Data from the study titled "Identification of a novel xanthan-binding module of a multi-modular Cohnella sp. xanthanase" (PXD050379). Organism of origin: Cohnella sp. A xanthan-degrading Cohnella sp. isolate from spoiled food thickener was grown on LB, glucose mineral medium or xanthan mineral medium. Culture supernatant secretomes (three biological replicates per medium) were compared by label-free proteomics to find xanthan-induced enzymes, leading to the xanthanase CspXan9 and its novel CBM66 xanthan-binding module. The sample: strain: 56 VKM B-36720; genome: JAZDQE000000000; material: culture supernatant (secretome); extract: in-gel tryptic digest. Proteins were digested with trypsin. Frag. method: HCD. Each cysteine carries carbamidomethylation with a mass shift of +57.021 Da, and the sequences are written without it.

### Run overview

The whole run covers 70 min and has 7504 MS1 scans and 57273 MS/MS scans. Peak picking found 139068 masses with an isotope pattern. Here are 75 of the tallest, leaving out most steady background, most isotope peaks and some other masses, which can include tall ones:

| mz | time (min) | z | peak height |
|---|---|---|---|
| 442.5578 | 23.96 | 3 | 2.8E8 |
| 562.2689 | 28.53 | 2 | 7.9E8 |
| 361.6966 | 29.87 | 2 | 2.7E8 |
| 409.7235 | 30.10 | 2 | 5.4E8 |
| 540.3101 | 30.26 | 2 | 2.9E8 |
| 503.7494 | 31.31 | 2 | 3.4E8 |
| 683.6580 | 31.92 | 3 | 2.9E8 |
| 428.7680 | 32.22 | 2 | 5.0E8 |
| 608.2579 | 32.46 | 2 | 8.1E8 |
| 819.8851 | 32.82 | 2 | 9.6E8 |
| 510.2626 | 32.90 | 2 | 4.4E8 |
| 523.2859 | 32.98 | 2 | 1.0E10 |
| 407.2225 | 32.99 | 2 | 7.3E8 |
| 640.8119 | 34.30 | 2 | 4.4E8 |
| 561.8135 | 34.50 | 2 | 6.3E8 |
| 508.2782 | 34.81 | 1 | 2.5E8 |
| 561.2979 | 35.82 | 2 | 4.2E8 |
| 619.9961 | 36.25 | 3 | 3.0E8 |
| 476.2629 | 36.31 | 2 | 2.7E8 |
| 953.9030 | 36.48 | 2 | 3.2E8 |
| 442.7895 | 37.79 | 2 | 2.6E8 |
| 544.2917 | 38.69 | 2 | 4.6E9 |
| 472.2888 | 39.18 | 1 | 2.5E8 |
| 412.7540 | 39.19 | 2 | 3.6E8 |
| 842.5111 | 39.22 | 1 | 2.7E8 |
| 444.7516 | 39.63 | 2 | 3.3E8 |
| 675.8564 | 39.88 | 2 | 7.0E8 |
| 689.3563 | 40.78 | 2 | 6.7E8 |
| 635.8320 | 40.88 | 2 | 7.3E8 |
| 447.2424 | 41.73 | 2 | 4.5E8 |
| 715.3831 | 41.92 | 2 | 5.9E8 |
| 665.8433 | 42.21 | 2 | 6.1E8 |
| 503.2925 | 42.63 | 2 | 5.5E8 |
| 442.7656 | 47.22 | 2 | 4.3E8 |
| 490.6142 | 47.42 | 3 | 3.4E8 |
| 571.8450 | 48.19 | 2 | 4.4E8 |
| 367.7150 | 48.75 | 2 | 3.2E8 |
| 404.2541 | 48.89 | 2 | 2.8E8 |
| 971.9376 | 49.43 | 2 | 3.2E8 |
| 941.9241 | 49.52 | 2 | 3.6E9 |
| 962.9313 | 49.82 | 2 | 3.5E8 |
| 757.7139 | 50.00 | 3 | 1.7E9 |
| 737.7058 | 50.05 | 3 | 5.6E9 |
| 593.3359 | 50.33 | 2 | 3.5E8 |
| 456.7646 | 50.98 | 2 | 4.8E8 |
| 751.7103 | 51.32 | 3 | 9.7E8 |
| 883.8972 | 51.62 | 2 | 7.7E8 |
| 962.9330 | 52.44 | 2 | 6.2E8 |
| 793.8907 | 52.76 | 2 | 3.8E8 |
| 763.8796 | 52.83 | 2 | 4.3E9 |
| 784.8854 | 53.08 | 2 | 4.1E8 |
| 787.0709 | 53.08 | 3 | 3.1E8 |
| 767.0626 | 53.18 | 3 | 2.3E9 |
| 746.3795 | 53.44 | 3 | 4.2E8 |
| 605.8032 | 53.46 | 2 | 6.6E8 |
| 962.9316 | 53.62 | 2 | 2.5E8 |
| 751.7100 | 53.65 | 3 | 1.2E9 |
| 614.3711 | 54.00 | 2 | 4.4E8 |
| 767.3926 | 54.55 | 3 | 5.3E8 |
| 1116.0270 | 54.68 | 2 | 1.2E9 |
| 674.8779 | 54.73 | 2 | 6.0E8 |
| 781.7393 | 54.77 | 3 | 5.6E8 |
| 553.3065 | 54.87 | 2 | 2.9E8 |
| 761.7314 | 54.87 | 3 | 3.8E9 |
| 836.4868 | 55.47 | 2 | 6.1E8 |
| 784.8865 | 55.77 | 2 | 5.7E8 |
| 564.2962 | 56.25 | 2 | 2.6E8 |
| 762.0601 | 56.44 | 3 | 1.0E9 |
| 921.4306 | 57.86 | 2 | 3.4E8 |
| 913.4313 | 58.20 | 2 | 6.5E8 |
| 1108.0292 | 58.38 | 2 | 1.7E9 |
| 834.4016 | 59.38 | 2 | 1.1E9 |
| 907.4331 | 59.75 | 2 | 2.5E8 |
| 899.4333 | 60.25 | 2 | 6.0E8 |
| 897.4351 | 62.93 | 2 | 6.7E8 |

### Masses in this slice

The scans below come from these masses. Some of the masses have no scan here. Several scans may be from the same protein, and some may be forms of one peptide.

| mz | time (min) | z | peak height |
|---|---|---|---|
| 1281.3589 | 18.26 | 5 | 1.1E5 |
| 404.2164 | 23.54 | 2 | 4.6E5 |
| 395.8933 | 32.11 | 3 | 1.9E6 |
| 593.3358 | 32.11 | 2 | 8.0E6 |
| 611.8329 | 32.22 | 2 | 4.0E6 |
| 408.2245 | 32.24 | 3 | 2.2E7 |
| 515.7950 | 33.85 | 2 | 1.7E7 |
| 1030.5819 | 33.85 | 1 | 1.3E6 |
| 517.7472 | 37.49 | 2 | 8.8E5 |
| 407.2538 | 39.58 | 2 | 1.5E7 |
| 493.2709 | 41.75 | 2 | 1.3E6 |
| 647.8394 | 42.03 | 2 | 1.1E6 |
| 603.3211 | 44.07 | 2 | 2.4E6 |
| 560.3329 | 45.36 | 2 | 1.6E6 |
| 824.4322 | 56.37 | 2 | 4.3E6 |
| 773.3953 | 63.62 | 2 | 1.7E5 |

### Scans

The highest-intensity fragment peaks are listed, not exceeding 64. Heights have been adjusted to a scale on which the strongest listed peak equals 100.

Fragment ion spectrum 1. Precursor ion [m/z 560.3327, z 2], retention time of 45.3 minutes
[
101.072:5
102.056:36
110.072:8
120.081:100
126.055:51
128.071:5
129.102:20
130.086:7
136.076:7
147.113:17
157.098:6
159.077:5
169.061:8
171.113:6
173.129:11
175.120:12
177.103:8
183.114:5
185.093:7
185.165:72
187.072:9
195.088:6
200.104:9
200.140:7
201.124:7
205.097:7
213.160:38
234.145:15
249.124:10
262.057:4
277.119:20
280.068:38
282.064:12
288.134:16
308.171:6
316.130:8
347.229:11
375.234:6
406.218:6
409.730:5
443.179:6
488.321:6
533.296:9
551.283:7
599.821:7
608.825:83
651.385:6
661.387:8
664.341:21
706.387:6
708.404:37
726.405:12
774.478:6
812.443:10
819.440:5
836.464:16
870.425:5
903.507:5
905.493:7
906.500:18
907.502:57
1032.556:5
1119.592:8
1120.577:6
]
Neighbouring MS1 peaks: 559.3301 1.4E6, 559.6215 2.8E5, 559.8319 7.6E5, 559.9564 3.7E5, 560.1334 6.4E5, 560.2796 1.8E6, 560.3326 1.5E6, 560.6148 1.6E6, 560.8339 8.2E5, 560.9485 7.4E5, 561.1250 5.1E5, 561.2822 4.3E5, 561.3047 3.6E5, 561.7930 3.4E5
Call: LVAQGYILSR, 99%
Peak assignments:
[
101.072:5 imm. Q
102.056:36 unassigned
110.072:8 unassigned
120.081:100 unassigned
126.055:51 unassigned
128.071:5 unassigned
129.102:20 unassigned
130.086:7 unassigned
136.076:7 imm. Y
147.113:17 unassigned
157.098:6 unassigned
159.077:5 unassigned
169.061:8 unassigned
171.113:6 unassigned
173.129:11 unassigned
175.120:12 y1+
177.103:8 unassigned
183.114:5 unassigned
185.093:7 unassigned
185.165:72 a2+
187.072:9 unassigned
195.088:6 unassigned
200.104:9 unassigned
200.140:7 unassigned
201.124:7 unassigned
205.097:7 unassigned
213.160:38 b2+
234.145:15 unassigned
249.124:10 unassigned
262.057:4 unassigned
277.119:20 unassigned
280.068:38 unassigned
282.064:12 unassigned
288.134:16 unassigned
308.171:6 unassigned
316.130:8 unassigned
347.229:11 unassigned
375.234:6 y3+
406.218:6 unassigned
409.730:5 y7-H2O++
443.179:6 unassigned
488.321:6 y4+
533.296:9 unassigned
551.283:7 unassigned
599.821:7 unassigned
608.825:83 unassigned
651.385:6 y5+
661.387:8 unassigned
664.341:21 unassigned
706.387:6 unassigned
708.404:37 y6+
726.405:12 unassigned
774.478:6 unassigned
812.443:10 unassigned
819.440:5 y7-NH3+
836.464:16 y7+
870.425:5 unassigned
903.507:5 unassigned
905.493:7 unassigned
906.500:18 unassigned
907.502:57 y8+
1032.556:5 unassigned
1119.592:8 unassigned
1120.577:6 unassigned
]
Probably co-isolated: EGFEPSEELKADISK, 3+, precursor 560.28. Ions: y1+ 147.113, b2+ 187.072, y2+ 234.145, y3+ 347.229, y5+ 533.296, y6+ 661.387, y7+ 774.478, y9+ 1032.556, y10+ 1119.592

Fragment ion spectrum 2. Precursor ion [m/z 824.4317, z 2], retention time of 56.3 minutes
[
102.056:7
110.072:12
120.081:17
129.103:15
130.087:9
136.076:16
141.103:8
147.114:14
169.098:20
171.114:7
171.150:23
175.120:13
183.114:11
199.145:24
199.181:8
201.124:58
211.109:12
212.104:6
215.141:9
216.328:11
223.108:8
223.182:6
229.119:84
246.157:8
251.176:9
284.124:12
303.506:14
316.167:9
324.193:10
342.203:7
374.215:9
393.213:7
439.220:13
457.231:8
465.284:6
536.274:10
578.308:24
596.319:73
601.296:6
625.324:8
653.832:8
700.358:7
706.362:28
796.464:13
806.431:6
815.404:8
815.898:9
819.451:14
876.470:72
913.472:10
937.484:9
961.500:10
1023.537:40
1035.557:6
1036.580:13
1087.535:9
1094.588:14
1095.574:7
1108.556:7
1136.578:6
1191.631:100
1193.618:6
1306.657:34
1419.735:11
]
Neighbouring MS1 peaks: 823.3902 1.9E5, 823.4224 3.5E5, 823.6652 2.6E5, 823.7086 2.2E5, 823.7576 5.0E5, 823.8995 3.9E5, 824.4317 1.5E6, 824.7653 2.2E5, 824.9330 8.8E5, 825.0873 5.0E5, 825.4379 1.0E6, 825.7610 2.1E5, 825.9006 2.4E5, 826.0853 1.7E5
Call: unknown

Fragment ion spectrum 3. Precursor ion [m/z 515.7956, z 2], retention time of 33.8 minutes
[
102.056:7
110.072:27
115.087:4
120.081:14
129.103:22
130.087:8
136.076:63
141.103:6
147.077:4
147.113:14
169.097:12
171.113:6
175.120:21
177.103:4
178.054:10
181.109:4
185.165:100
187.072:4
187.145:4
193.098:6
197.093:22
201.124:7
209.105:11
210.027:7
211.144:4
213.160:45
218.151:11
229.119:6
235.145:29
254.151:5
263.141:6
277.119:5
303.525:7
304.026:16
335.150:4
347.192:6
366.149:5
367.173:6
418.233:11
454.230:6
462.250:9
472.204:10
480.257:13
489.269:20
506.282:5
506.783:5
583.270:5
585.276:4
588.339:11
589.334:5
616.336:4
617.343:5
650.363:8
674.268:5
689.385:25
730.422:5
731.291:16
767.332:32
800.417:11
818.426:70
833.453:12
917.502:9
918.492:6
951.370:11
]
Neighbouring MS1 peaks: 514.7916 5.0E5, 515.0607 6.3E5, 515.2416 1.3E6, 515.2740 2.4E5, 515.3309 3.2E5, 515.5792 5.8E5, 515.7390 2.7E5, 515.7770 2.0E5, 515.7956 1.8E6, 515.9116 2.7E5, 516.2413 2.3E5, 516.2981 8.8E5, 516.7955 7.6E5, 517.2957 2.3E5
Call: LVETVAGE[Methyl]AK, 85%
Peak assignments:
[
102.056:7 imm. E
110.072:27 unassigned
115.087:4 unassigned
120.081:14 unassigned
129.103:22 y1-H2O+
130.087:8 y1-NH3+
136.076:63 unassigned
141.103:6 unassigned
147.077:4 unassigned
147.113:14 y1+
169.097:12 unassigned
171.113:6 VA internal
175.120:21 unassigned
177.103:4 unassigned
178.054:10 unassigned
181.109:4 unassigned
185.165:100 a2+
187.072:4 unassigned
187.145:4 unassigned
193.098:6 unassigned
197.093:22 unassigned
201.124:7 y2-NH3+
209.105:11 unassigned
210.027:7 unassigned
211.144:4 unassigned
213.160:45 b2+
218.151:11 y2+
229.119:6 VE internal
235.145:29 unassigned
254.151:5 unassigned
263.141:6 unassigned
277.119:5 unassigned
303.525:7 unassigned
304.026:16 unassigned
335.150:4 unassigned
347.192:6 unassigned
366.149:5 unassigned
367.173:6 unassigned
418.233:11 y4+
454.230:6 unassigned
462.250:9 unassigned
472.204:10 unassigned
480.257:13 unassigned
489.269:20 y5+
506.282:5 unassigned
506.783:5 precursor-H2O++
583.270:5 unassigned
585.276:4 unassigned
588.339:11 y6+
589.334:5 unassigned
616.336:4 unassigned
617.343:5 unassigned
650.363:8 unassigned
674.268:5 unassigned
689.385:25 y7+
730.422:5 unassigned
731.291:16 unassigned
767.332:32 unassigned
800.417:11 y8-H2O+
818.426:70 y8+
833.453:12 unassigned
917.502:9 y9+
918.492:6 unassigned
951.370:11 unassigned
]

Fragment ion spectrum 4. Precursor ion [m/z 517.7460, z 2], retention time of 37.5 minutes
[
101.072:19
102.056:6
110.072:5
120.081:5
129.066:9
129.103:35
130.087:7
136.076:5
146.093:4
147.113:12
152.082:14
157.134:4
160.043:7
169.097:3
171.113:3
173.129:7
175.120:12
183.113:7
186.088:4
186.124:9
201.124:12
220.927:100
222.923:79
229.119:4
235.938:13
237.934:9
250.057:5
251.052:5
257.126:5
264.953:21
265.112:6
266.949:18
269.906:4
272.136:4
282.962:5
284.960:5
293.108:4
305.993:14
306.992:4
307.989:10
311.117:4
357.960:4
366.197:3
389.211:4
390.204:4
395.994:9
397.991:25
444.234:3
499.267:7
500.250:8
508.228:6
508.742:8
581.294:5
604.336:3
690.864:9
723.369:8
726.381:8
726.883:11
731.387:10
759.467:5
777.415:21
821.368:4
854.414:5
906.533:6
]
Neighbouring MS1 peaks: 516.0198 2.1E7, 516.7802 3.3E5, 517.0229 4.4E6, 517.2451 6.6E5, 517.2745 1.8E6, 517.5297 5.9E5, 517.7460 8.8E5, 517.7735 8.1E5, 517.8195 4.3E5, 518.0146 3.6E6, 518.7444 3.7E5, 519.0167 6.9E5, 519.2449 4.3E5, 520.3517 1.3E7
Call: unidentified

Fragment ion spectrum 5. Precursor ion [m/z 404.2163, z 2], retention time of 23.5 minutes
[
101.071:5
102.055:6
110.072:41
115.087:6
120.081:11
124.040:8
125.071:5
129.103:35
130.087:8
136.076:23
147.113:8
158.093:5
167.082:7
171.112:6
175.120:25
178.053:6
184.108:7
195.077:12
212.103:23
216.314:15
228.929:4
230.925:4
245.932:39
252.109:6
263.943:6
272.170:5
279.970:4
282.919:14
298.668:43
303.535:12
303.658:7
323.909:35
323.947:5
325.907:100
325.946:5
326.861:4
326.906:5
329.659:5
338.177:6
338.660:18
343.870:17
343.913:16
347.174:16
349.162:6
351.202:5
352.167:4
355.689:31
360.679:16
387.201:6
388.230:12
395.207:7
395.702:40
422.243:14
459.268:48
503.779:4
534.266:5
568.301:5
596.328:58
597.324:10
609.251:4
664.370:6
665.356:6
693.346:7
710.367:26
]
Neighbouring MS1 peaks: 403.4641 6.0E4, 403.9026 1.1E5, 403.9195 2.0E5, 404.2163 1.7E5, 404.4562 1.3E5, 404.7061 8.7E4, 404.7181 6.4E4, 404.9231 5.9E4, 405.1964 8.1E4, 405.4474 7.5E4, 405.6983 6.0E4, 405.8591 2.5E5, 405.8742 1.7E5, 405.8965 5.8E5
Call: none found

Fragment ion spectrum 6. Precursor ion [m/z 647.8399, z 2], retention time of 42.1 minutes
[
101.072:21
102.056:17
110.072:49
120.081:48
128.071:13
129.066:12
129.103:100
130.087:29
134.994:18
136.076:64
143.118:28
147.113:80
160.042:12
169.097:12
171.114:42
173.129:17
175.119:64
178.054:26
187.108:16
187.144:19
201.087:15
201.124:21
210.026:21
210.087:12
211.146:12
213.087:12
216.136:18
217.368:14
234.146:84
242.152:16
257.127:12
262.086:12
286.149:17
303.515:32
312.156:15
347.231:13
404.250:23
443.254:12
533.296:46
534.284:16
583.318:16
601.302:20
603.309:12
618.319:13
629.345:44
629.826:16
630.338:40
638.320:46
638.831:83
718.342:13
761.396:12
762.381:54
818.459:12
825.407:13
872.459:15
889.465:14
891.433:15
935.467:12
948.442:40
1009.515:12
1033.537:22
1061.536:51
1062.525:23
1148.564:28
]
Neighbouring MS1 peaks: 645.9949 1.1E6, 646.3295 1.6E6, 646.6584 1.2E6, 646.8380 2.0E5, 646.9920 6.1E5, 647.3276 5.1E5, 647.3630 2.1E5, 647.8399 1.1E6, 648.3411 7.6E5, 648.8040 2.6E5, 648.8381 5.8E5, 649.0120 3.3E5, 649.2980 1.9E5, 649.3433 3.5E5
Call: ERFTLDEGLSK, 99%
Peak assignments:
[
101.072:21 unassigned
102.056:17 a1+
110.072:49 unassigned
120.081:48 imm. F
128.071:13 unassigned
129.066:12 unassigned
129.103:100 y1-H2O+
130.087:29 y1-NH3+
134.994:18 unassigned
136.076:64 unassigned
143.118:28 GL-CO internal
147.113:80 y1+
160.042:12 unassigned
169.097:12 unassigned
171.114:42 GL internal
173.129:17 LS-CO internal
175.119:64 unassigned
178.054:26 unassigned
187.108:16 unassigned
187.144:19 unassigned
201.087:15 unassigned
201.124:21 LS internal
210.026:21 unassigned
210.087:12 unassigned
211.146:12 unassigned
213.087:12 unassigned
216.136:18 y2-H2O+
217.368:14 unassigned
234.146:84 y2+
242.152:16 unassigned
257.127:12 unassigned
262.086:12 unassigned
286.149:17 b2+
303.515:32 unassigned
312.156:15 unassigned
347.231:13 y3+
404.250:23 y4+
443.254:12 unassigned
533.296:46 y5+
534.284:16 unassigned
583.318:16 y10++
601.302:20 unassigned
603.309:12 unassigned
618.319:13 unassigned
629.345:44 b5-H2O+
629.826:16 unassigned
630.338:40 unassigned
638.320:46 unassigned
638.831:83 precursor-H2O++
718.342:13 unassigned
761.396:12 y7+
762.381:54 b6+
818.459:12 unassigned
825.407:13 unassigned
872.459:15 unassigned
889.465:14 unassigned
891.433:15 b7+
935.467:12 unassigned
948.442:40 b8+
1009.515:12 y9+
1033.537:22 a9+
1061.536:51 b9+
1062.525:23 unassigned
1148.564:28 b10+
]

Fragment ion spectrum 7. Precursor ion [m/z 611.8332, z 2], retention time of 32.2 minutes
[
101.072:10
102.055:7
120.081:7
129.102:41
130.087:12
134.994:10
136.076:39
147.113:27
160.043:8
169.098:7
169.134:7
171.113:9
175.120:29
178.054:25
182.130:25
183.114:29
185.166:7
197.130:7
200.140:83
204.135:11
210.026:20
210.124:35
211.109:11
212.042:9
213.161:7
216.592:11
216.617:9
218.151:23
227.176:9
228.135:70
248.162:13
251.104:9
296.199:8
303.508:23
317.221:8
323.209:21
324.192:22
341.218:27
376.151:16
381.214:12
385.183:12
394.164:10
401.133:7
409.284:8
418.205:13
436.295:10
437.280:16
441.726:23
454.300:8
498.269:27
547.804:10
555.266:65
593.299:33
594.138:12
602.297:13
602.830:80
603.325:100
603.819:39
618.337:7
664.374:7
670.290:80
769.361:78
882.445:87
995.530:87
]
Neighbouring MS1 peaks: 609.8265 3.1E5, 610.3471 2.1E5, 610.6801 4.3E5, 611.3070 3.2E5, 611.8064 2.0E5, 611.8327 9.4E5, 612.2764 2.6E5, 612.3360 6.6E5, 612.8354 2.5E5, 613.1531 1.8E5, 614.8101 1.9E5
Call: QVILVDHNER, 99%
Peak assignments:
[
101.072:10 a1+
102.055:7 imm. E
120.081:7 unassigned
129.102:41 unassigned
130.087:12 unassigned
134.994:10 unassigned
136.076:39 unassigned
147.113:27 unassigned
160.043:8 unassigned
169.098:7 unassigned
169.134:7 unassigned
171.113:9 unassigned
175.120:29 y1+
178.054:25 unassigned
182.130:25 unassigned
183.114:29 unassigned
185.166:7 VI-CO internal
197.130:7 unassigned
200.140:83 a2+
204.135:11 unassigned
210.026:20 unassigned
210.124:35 b2-H2O+
211.109:11 b2-NH3+
212.042:9 unassigned
213.161:7 VI internal
216.592:11 unassigned
216.617:9 unassigned
218.151:23 unassigned
227.176:9 IL internal
228.135:70 b2+
248.162:13 unassigned
251.104:9 unassigned
296.199:8 unassigned
303.508:23 unassigned
317.221:8 unassigned
323.209:21 b3-H2O+
324.192:22 b3-NH3+
341.218:27 b3+
376.151:16 unassigned
381.214:12 unassigned
385.183:12 y6++
394.164:10 unassigned
401.133:7 unassigned
409.284:8 unassigned
418.205:13 y3+
436.295:10 b4-H2O+
437.280:16 b4-NH3+
441.726:23 y7++
454.300:8 b4+
498.269:27 y8++
547.804:10 y9++
555.266:65 y4+
593.299:33 unassigned
594.138:12 unassigned
602.297:13 unassigned
602.830:80 precursor-H2O++
603.325:100 unassigned
603.819:39 unassigned
618.337:7 unassigned
664.374:7 unassigned
670.290:80 y5+
769.361:78 y6+
882.445:87 y7+
995.530:87 y8+
]

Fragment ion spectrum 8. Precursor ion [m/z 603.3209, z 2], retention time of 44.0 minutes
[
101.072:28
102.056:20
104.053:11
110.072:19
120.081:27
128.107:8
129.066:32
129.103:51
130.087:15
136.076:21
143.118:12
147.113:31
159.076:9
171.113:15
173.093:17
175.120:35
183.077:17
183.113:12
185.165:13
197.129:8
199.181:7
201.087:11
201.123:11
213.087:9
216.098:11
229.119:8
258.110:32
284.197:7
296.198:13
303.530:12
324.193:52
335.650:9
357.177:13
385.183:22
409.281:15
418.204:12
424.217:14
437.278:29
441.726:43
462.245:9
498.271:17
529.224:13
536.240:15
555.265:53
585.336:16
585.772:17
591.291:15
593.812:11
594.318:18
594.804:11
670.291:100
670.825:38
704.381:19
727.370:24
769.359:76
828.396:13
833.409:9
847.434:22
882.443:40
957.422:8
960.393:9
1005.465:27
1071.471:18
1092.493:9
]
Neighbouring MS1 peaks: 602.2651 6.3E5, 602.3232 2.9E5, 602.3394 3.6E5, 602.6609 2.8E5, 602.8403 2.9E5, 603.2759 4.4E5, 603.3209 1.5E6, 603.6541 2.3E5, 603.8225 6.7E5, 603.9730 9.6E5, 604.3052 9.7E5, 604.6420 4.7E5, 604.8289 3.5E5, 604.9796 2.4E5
Compared with scan 7, the neutral mass is about 17.02 Da lighter. Shared peaks include that scan's y3+, y4+, y5+, y6+, y6++, y7+, y7++ and y8++. Shifted by that mass: that scan's b3+ to 324.193, b4+ to 437.278.
Call: [Gln->pyro-Glu]-QVILVDHNER, 99%
Peak assignments:
[
101.072:28 imm. Q
102.056:20 imm. E
104.053:11 unassigned
110.072:19 imm. H
120.081:27 unassigned
128.107:8 unassigned
129.066:32 unassigned
129.103:51 unassigned
130.087:15 unassigned
136.076:21 unassigned
143.118:12 unassigned
147.113:31 unassigned
159.076:9 unassigned
171.113:15 unassigned
173.093:17 unassigned
175.120:35 y1+
183.077:17 unassigned
183.113:12 a2+
185.165:13 unassigned
197.129:8 unassigned
199.181:7 unassigned
201.087:11 unassigned
201.123:11 unassigned
213.087:9 unassigned
216.098:11 unassigned
229.119:8 unassigned
258.110:32 unassigned
284.197:7 unassigned
296.198:13 a3+
303.530:12 unassigned
324.193:52 b3+
335.650:9 y5++
357.177:13 unassigned
385.183:22 y6++
409.281:15 a4+
418.204:12 y3+
424.217:14 unassigned
437.278:29 b4+
441.726:43 y7++
462.245:9 unassigned
498.271:17 y8++
529.224:13 unassigned
536.240:15 unassigned
555.265:53 y4+
585.336:16 unassigned
585.772:17 unassigned
591.291:15 unassigned
593.812:11 unassigned
594.318:18 precursor-H2O++
594.804:11 precursor-NH3++
670.291:100 y5+
670.825:38 unassigned
704.381:19 unassigned
727.370:24 unassigned
769.359:76 y6+
828.396:13 unassigned
833.409:9 unassigned
847.434:22 unassigned
882.443:40 y7+
957.422:8 unassigned
960.393:9 unassigned
1005.465:27 unassigned
1071.471:18 unassigned
1092.493:9 unassigned
]

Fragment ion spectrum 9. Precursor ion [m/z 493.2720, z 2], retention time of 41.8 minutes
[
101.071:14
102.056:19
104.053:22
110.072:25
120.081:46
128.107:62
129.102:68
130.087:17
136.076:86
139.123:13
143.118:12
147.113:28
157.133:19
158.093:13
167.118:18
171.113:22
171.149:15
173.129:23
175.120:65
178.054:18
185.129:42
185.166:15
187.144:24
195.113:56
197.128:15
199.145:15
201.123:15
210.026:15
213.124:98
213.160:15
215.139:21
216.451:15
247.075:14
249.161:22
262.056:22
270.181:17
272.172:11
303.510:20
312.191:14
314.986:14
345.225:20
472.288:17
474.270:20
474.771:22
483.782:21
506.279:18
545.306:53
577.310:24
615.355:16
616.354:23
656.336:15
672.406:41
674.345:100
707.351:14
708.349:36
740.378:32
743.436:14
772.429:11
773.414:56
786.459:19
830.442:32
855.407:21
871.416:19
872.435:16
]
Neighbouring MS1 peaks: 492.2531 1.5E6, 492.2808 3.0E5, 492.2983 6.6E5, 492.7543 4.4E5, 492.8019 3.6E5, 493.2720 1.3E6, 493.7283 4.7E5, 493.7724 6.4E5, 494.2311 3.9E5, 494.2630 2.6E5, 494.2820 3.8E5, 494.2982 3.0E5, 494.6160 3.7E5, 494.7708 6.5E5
Call: [Acetyl]-LGVEAEAVR, 85%
Peak assignments:
[
101.071:14 unassigned
102.056:19 imm. E
104.053:22 unassigned
110.072:25 unassigned
120.081:46 unassigned
128.107:62 a1+
129.102:68 unassigned
130.087:17 unassigned
136.076:86 unassigned
139.123:13 unassigned
143.118:12 unassigned
147.113:28 unassigned
157.133:19 unassigned
158.093:13 y1-NH3+
167.118:18 unassigned
171.113:22 unassigned
171.149:15 unassigned
173.129:23 unassigned
175.120:65 y1+
178.054:18 unassigned
185.129:42 a2+
185.166:15 unassigned
187.144:24 unassigned
195.113:56 b2-H2O+
197.128:15 unassigned
199.145:15 unassigned
201.123:15 unassigned
210.026:15 unassigned
213.124:98 b2+
213.160:15 unassigned
215.139:21 unassigned
216.451:15 unassigned
247.075:14 unassigned
249.161:22 unassigned
262.056:22 unassigned
270.181:17 unassigned
272.172:11 unassigned
303.510:20 unassigned
312.191:14 b3+
314.986:14 unassigned
345.225:20 y3+
472.288:17 unassigned
474.270:20 y4+
474.771:22 unassigned
483.782:21 unassigned
506.279:18 unassigned
545.306:53 y5+
577.310:24 unassigned
615.355:16 unassigned
616.354:23 unassigned
656.336:15 y6-H2O+
672.406:41 unassigned
674.345:100 y6+
707.351:14 unassigned
708.349:36 unassigned
740.378:32 unassigned
743.436:14 unassigned
772.429:11 unassigned
773.414:56 y7+
786.459:19 unassigned
830.442:32 y8+
855.407:21 unassigned
871.416:19 unassigned
872.435:16 unassigned
]

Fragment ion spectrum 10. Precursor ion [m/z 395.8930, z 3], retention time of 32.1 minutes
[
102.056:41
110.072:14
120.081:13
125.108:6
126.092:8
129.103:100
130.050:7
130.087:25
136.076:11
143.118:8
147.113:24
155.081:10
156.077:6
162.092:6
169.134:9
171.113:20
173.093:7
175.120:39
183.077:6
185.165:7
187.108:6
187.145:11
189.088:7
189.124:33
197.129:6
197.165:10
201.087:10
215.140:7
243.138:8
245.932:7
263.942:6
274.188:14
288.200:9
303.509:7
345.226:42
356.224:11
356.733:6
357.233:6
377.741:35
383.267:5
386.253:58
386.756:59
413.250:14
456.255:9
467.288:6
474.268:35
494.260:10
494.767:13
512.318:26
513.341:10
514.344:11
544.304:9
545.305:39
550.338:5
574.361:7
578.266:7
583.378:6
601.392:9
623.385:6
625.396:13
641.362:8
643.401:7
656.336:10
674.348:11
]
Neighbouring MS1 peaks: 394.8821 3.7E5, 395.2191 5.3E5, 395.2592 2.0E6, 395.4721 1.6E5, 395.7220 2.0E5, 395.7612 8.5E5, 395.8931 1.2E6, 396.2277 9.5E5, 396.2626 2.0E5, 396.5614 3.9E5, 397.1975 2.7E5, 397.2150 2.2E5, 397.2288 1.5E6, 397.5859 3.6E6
Against scan 9, the neutral mass is about 200.13 Da heavier. The peaks in common include that scan's y1+, y3+, y4+, y5+ and y6+. Shifted by that mass: scan 9's b2+ to 413.250 (b4+ here), b3+ to 512.318 (b5+ here).
Call: NKLGVEAEAVR, 99%
Peak assignments:
[
102.056:41 imm. E
110.072:14 unassigned
120.081:13 unassigned
125.108:6 unassigned
126.092:8 unassigned
129.103:100 unassigned
130.050:7 unassigned
130.087:25 unassigned
136.076:11 unassigned
143.118:8 unassigned
147.113:24 unassigned
155.081:10 unassigned
156.077:6 unassigned
162.092:6 unassigned
169.134:9 unassigned
171.113:20 unassigned
173.093:7 unassigned
175.120:39 y1+
183.077:6 unassigned
185.165:7 unassigned
187.108:6 unassigned
187.145:11 unassigned
189.088:7 unassigned
189.124:33 unassigned
197.129:6 unassigned
197.165:10 unassigned
201.087:10 unassigned
215.140:7 unassigned
243.138:8 unassigned
245.932:7 unassigned
263.942:6 unassigned
274.188:14 y2+
288.200:9 unassigned
303.509:7 unassigned
345.226:42 y3+
356.224:11 unassigned
356.733:6 unassigned
357.233:6 unassigned
377.741:35 unassigned
383.267:5 unassigned
386.253:58 unassigned
386.756:59 unassigned
413.250:14 b4+
456.255:9 y4-H2O+
467.288:6 unassigned
474.268:35 y4+
494.260:10 unassigned
494.767:13 unassigned
512.318:26 b5+
513.341:10 unassigned
514.344:11 unassigned
544.304:9 unassigned
545.305:39 y5+
550.338:5 unassigned
574.361:7 unassigned
578.266:7 unassigned
583.378:6 unassigned
601.392:9 unassigned
623.385:6 unassigned
625.396:13 unassigned
641.362:8 b6+
643.401:7 unassigned
656.336:10 y6-H2O+
674.348:11 y6+
]

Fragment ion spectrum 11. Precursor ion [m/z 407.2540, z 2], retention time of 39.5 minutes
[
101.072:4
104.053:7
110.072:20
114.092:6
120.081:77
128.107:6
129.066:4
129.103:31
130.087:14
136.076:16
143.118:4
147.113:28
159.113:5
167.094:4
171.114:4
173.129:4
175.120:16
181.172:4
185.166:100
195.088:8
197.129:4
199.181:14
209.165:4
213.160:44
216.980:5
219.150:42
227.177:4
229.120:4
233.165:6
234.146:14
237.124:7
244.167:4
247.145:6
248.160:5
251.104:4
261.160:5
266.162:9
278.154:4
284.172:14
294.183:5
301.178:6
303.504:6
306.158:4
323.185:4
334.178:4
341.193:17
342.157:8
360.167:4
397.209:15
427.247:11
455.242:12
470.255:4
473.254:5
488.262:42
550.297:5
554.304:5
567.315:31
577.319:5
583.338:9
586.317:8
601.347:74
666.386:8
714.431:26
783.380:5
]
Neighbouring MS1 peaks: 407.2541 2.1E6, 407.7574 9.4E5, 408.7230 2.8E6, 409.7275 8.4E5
Call: VLIFGHK, 99%
Peak assignments:
[
101.072:4 unassigned
104.053:7 unassigned
110.072:20 imm. H
114.092:6 unassigned
120.081:77 imm. F
128.107:6 unassigned
129.066:4 unassigned
129.103:31 y1-H2O+
130.087:14 y1-NH3+
136.076:16 unassigned
143.118:4 unassigned
147.113:28 y1+
159.113:5 unassigned
167.094:4 GH-CO internal
171.114:4 unassigned
173.129:4 unassigned
175.120:16 unassigned
181.172:4 unassigned
185.166:100 a2+
195.088:8 GH internal
197.129:4 unassigned
199.181:14 LI-CO internal
209.165:4 unassigned
213.160:44 b2+
216.980:5 unassigned
219.150:42 unassigned
227.177:4 LI internal
229.120:4 unassigned
233.165:6 IF-CO internal
234.146:14 unassigned
237.124:7 unassigned
244.167:4 unassigned
247.145:6 unassigned
248.160:5 unassigned
251.104:4 unassigned
261.160:5 IF internal
266.162:9 y2-H2O+
278.154:4 unassigned
284.172:14 y2+
294.183:5 unassigned
301.178:6 y5++
303.504:6 unassigned
306.158:4 unassigned
323.185:4 y3-H2O+
334.178:4 unassigned
341.193:17 y3+
342.157:8 FGH internal
360.167:4 unassigned
397.209:15 unassigned
427.247:11 unassigned
455.242:12 IFGH internal
470.255:4 y4-H2O+
473.254:5 unassigned
488.262:42 y4+
550.297:5 unassigned
554.304:5 unassigned
567.315:31 unassigned
577.319:5 unassigned
583.338:9 unassigned
586.317:8 unassigned
601.347:74 y5+
666.386:8 unassigned
714.431:26 y6+
783.380:5 unassigned
]

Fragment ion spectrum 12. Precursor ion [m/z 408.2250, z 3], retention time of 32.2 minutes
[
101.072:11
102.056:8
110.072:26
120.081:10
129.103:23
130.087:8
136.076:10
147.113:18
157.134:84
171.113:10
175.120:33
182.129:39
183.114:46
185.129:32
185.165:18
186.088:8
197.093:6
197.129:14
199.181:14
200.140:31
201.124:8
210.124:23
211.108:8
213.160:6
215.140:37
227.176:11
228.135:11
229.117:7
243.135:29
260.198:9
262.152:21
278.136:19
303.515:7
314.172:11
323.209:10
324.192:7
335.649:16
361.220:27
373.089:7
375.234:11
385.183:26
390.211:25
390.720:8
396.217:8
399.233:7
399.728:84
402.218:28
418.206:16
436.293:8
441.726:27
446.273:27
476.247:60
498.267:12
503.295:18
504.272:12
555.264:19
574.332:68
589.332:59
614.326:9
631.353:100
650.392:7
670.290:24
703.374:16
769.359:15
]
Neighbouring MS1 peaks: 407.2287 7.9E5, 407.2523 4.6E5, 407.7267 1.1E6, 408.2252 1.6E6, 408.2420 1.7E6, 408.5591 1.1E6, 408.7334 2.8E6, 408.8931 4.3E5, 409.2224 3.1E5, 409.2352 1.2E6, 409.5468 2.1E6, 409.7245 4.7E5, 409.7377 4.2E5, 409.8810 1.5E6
The same neutral mass as scan 7, in a different charge state and at about the same time. Shared peaks include that scan's y1+, y3+, y4+, y5+, y6+, y6++, y7++ and y8++.
Call: QVILVDHNER, 99%
Peak assignments:
[
101.072:11 a1+
102.056:8 imm. E
110.072:26 imm. H
120.081:10 unassigned
129.103:23 unassigned
130.087:8 unassigned
136.076:10 unassigned
147.113:18 unassigned
157.134:84 unassigned
171.113:10 unassigned
175.120:33 y1+
182.129:39 unassigned
183.114:46 unassigned
185.129:32 unassigned
185.165:18 unassigned
186.088:8 unassigned
197.093:6 unassigned
197.129:14 unassigned
199.181:14 unassigned
200.140:31 a2+
201.124:8 unassigned
210.124:23 b2-H2O+
211.108:8 b2-NH3+
213.160:6 unassigned
215.140:37 unassigned
227.176:11 unassigned
228.135:11 b2+
229.117:7 unassigned
243.135:29 unassigned
260.198:9 unassigned
262.152:21 unassigned
278.136:19 y4++
303.515:7 unassigned
314.172:11 unassigned
323.209:10 b3-H2O+
324.192:7 b3-NH3+
335.649:16 y5++
361.220:27 unassigned
373.089:7 unassigned
375.234:11 unassigned
385.183:26 y6++
390.211:25 unassigned
390.720:8 unassigned
396.217:8 unassigned
399.233:7 unassigned
399.728:84 unassigned
402.218:28 precursor-H2O+++
418.206:16 y3+
436.293:8 b4-H2O+
441.726:27 y7++
446.273:27 unassigned
476.247:60 unassigned
498.267:12 y8++
503.295:18 unassigned
504.272:12 unassigned
555.264:19 y4+
574.332:68 unassigned
589.332:59 unassigned
614.326:9 unassigned
631.353:100 unassigned
650.392:7 b6-H2O+
670.290:24 y5+
703.374:16 unassigned
769.359:15 y6+
]

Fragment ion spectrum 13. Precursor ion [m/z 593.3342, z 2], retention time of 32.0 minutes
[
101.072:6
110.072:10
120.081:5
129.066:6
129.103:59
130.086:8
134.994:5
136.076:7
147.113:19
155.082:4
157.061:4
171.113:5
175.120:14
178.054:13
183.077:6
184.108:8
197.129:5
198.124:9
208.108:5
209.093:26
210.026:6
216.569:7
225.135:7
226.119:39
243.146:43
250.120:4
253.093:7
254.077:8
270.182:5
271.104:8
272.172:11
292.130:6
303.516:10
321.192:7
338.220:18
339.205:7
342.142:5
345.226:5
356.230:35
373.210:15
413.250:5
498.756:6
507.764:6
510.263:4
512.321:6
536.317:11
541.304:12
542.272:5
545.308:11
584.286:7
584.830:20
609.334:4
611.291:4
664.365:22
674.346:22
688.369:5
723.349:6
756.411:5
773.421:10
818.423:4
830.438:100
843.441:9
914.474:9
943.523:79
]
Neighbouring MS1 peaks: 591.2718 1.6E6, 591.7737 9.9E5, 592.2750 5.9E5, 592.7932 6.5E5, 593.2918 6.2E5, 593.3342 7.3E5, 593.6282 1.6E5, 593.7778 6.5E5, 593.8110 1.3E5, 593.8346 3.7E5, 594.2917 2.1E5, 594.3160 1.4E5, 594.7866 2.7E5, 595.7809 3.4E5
The same neutral mass as scan 10, in a different charge state and at about the same time. The peaks in common include that scan's b4+, b5+, y1+, y3+, y5+ and y6+.
Call: NKLGVEAEAVR, 99%
Peak assignments:
[
101.072:6 unassigned
110.072:10 unassigned
120.081:5 unassigned
129.066:6 unassigned
129.103:59 unassigned
130.086:8 unassigned
134.994:5 unassigned
136.076:7 unassigned
147.113:19 unassigned
155.082:4 unassigned
157.061:4 unassigned
171.113:5 LG internal
175.120:14 y1+
178.054:13 unassigned
183.077:6 unassigned
184.108:8 unassigned
197.129:5 unassigned
198.124:9 unassigned
208.108:5 unassigned
209.093:26 unassigned
210.026:6 unassigned
216.569:7 unassigned
225.135:7 b2-H2O+
226.119:39 b2-NH3+
243.146:43 b2+
250.120:4 unassigned
253.093:7 unassigned
254.077:8 unassigned
270.182:5 LGV internal
271.104:8 unassigned
272.172:11 unassigned
292.130:6 unassigned
303.516:10 unassigned
321.192:7 unassigned
338.220:18 b3-H2O+
339.205:7 b3-NH3+
342.142:5 unassigned
345.226:5 y3+
356.230:35 b3+
373.210:15 unassigned
413.250:5 b4+
498.756:6 unassigned
507.764:6 unassigned
510.263:4 unassigned
512.321:6 b5+
536.317:11 y10++
541.304:12 unassigned
542.272:5 unassigned
545.308:11 y5+
584.286:7 unassigned
584.830:20 unassigned
609.334:4 unassigned
611.291:4 unassigned
664.365:22 unassigned
674.346:22 y6+
688.369:5 unassigned
723.349:6 unassigned
756.411:5 unassigned
773.421:10 y7+
818.423:4 unassigned
830.438:100 y8+
843.441:9 unassigned
914.474:9 unassigned
943.523:79 y9+
]

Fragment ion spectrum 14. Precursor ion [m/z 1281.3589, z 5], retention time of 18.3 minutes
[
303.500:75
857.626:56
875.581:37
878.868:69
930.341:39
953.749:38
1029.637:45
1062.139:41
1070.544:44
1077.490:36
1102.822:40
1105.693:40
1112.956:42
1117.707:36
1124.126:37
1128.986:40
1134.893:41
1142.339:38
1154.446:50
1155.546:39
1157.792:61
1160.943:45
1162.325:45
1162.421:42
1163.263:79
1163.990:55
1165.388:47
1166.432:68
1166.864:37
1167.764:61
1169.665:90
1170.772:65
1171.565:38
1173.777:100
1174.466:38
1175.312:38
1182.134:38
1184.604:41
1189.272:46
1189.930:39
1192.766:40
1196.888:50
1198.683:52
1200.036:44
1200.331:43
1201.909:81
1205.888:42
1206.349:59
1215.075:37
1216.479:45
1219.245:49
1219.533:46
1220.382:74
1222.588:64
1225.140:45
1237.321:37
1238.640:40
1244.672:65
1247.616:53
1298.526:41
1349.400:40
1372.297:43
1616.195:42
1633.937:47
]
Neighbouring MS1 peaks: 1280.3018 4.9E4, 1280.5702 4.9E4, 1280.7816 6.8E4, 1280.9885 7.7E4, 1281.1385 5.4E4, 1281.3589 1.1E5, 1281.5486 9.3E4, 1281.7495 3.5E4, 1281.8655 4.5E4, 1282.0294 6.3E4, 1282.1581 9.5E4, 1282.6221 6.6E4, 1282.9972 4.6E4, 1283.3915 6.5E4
Call: no peptide assigned

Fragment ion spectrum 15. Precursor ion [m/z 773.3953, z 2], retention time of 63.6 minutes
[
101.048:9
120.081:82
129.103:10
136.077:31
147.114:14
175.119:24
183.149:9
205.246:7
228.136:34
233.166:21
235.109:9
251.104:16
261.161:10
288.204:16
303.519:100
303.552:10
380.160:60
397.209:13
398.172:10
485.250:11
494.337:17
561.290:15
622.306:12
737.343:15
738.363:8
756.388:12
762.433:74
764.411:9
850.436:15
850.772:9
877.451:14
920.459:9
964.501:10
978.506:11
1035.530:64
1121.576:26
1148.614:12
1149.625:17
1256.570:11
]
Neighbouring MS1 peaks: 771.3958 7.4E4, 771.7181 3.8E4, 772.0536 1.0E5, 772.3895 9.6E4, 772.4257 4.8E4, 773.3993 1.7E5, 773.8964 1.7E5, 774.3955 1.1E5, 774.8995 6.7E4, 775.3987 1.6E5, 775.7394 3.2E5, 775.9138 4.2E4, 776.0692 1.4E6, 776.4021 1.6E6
Call: YSFIGTDPFMVLR, 99%
Peak assignments:
[
101.048:9 unassigned
120.081:82 imm. F
129.103:10 unassigned
136.077:31 imm. Y
147.114:14 unassigned
175.119:24 y1+
183.149:9 unassigned
205.246:7 unassigned
228.136:34 unassigned
233.166:21 FI-CO internal
235.109:9 SF internal
251.104:16 b2+
261.161:10 FI internal
288.204:16 y2+
303.519:100 unassigned
303.552:10 unassigned
380.160:60 b3-H2O+
397.209:13 unassigned
398.172:10 b3+
485.250:11 unassigned
494.337:17 unassigned
561.290:15 unassigned
622.306:12 unassigned
737.343:15 unassigned
738.363:8 unassigned
756.388:12 unassigned
762.433:74 y6+
764.411:9 unassigned
850.436:15 unassigned
850.772:9 unassigned
877.451:14 y7+
920.459:9 unassigned
964.501:10 unassigned
978.506:11 y8+
1035.530:64 y9+
1121.576:26 unassigned
1148.614:12 y10+
1149.625:17 y10+ M+1
1256.570:11 unassigned
]

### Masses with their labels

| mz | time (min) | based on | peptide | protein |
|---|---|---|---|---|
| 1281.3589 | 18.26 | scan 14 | not assigned | - |
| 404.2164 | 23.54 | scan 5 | not assigned | - |
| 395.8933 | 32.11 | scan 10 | NKLGVEAEAVR | ppaC |
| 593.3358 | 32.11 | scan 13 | NKLGVEAEAVR | ppaC |
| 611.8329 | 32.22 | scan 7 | QVILVDHNER | ppaC |
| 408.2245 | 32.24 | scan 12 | QVILVDHNER | ppaC |
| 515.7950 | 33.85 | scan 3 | LVETVAGE[Methyl]AK | a variant or close relative of ppaC |
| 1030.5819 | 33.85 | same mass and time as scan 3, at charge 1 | LVETVAGE[Methyl]AK | a variant or close relative of ppaC |
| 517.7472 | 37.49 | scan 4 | not assigned | - |
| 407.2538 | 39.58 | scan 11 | VLIFGHK | ppaC |
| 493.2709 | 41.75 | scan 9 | [Acetyl]-LGVEAEAVR | ppaC |
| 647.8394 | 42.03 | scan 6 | ERFTLDEGLSK | valS |
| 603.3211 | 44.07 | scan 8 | [Gln->pyro-Glu]-QVILVDHNER | ppaC |
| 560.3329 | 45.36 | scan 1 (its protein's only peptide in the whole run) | LVAQGYILSR | DUF350 domain-containing protein (A0ABT6TWA2) (rests on one peptide) |
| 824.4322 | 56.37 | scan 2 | not assigned | - |
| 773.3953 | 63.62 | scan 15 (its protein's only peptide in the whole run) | YSFIGTDPFMVLR | trpE (rests on one peptide) |

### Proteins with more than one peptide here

- Scans 3, 7, 8, 9, 10, 11, 12 and 13: 5 peptides of Probable manganese-dependent inorganic pyrophosphatase (ppaC, A0ABT6TGX4, Cohnella hashimotonis) or of its close relatives.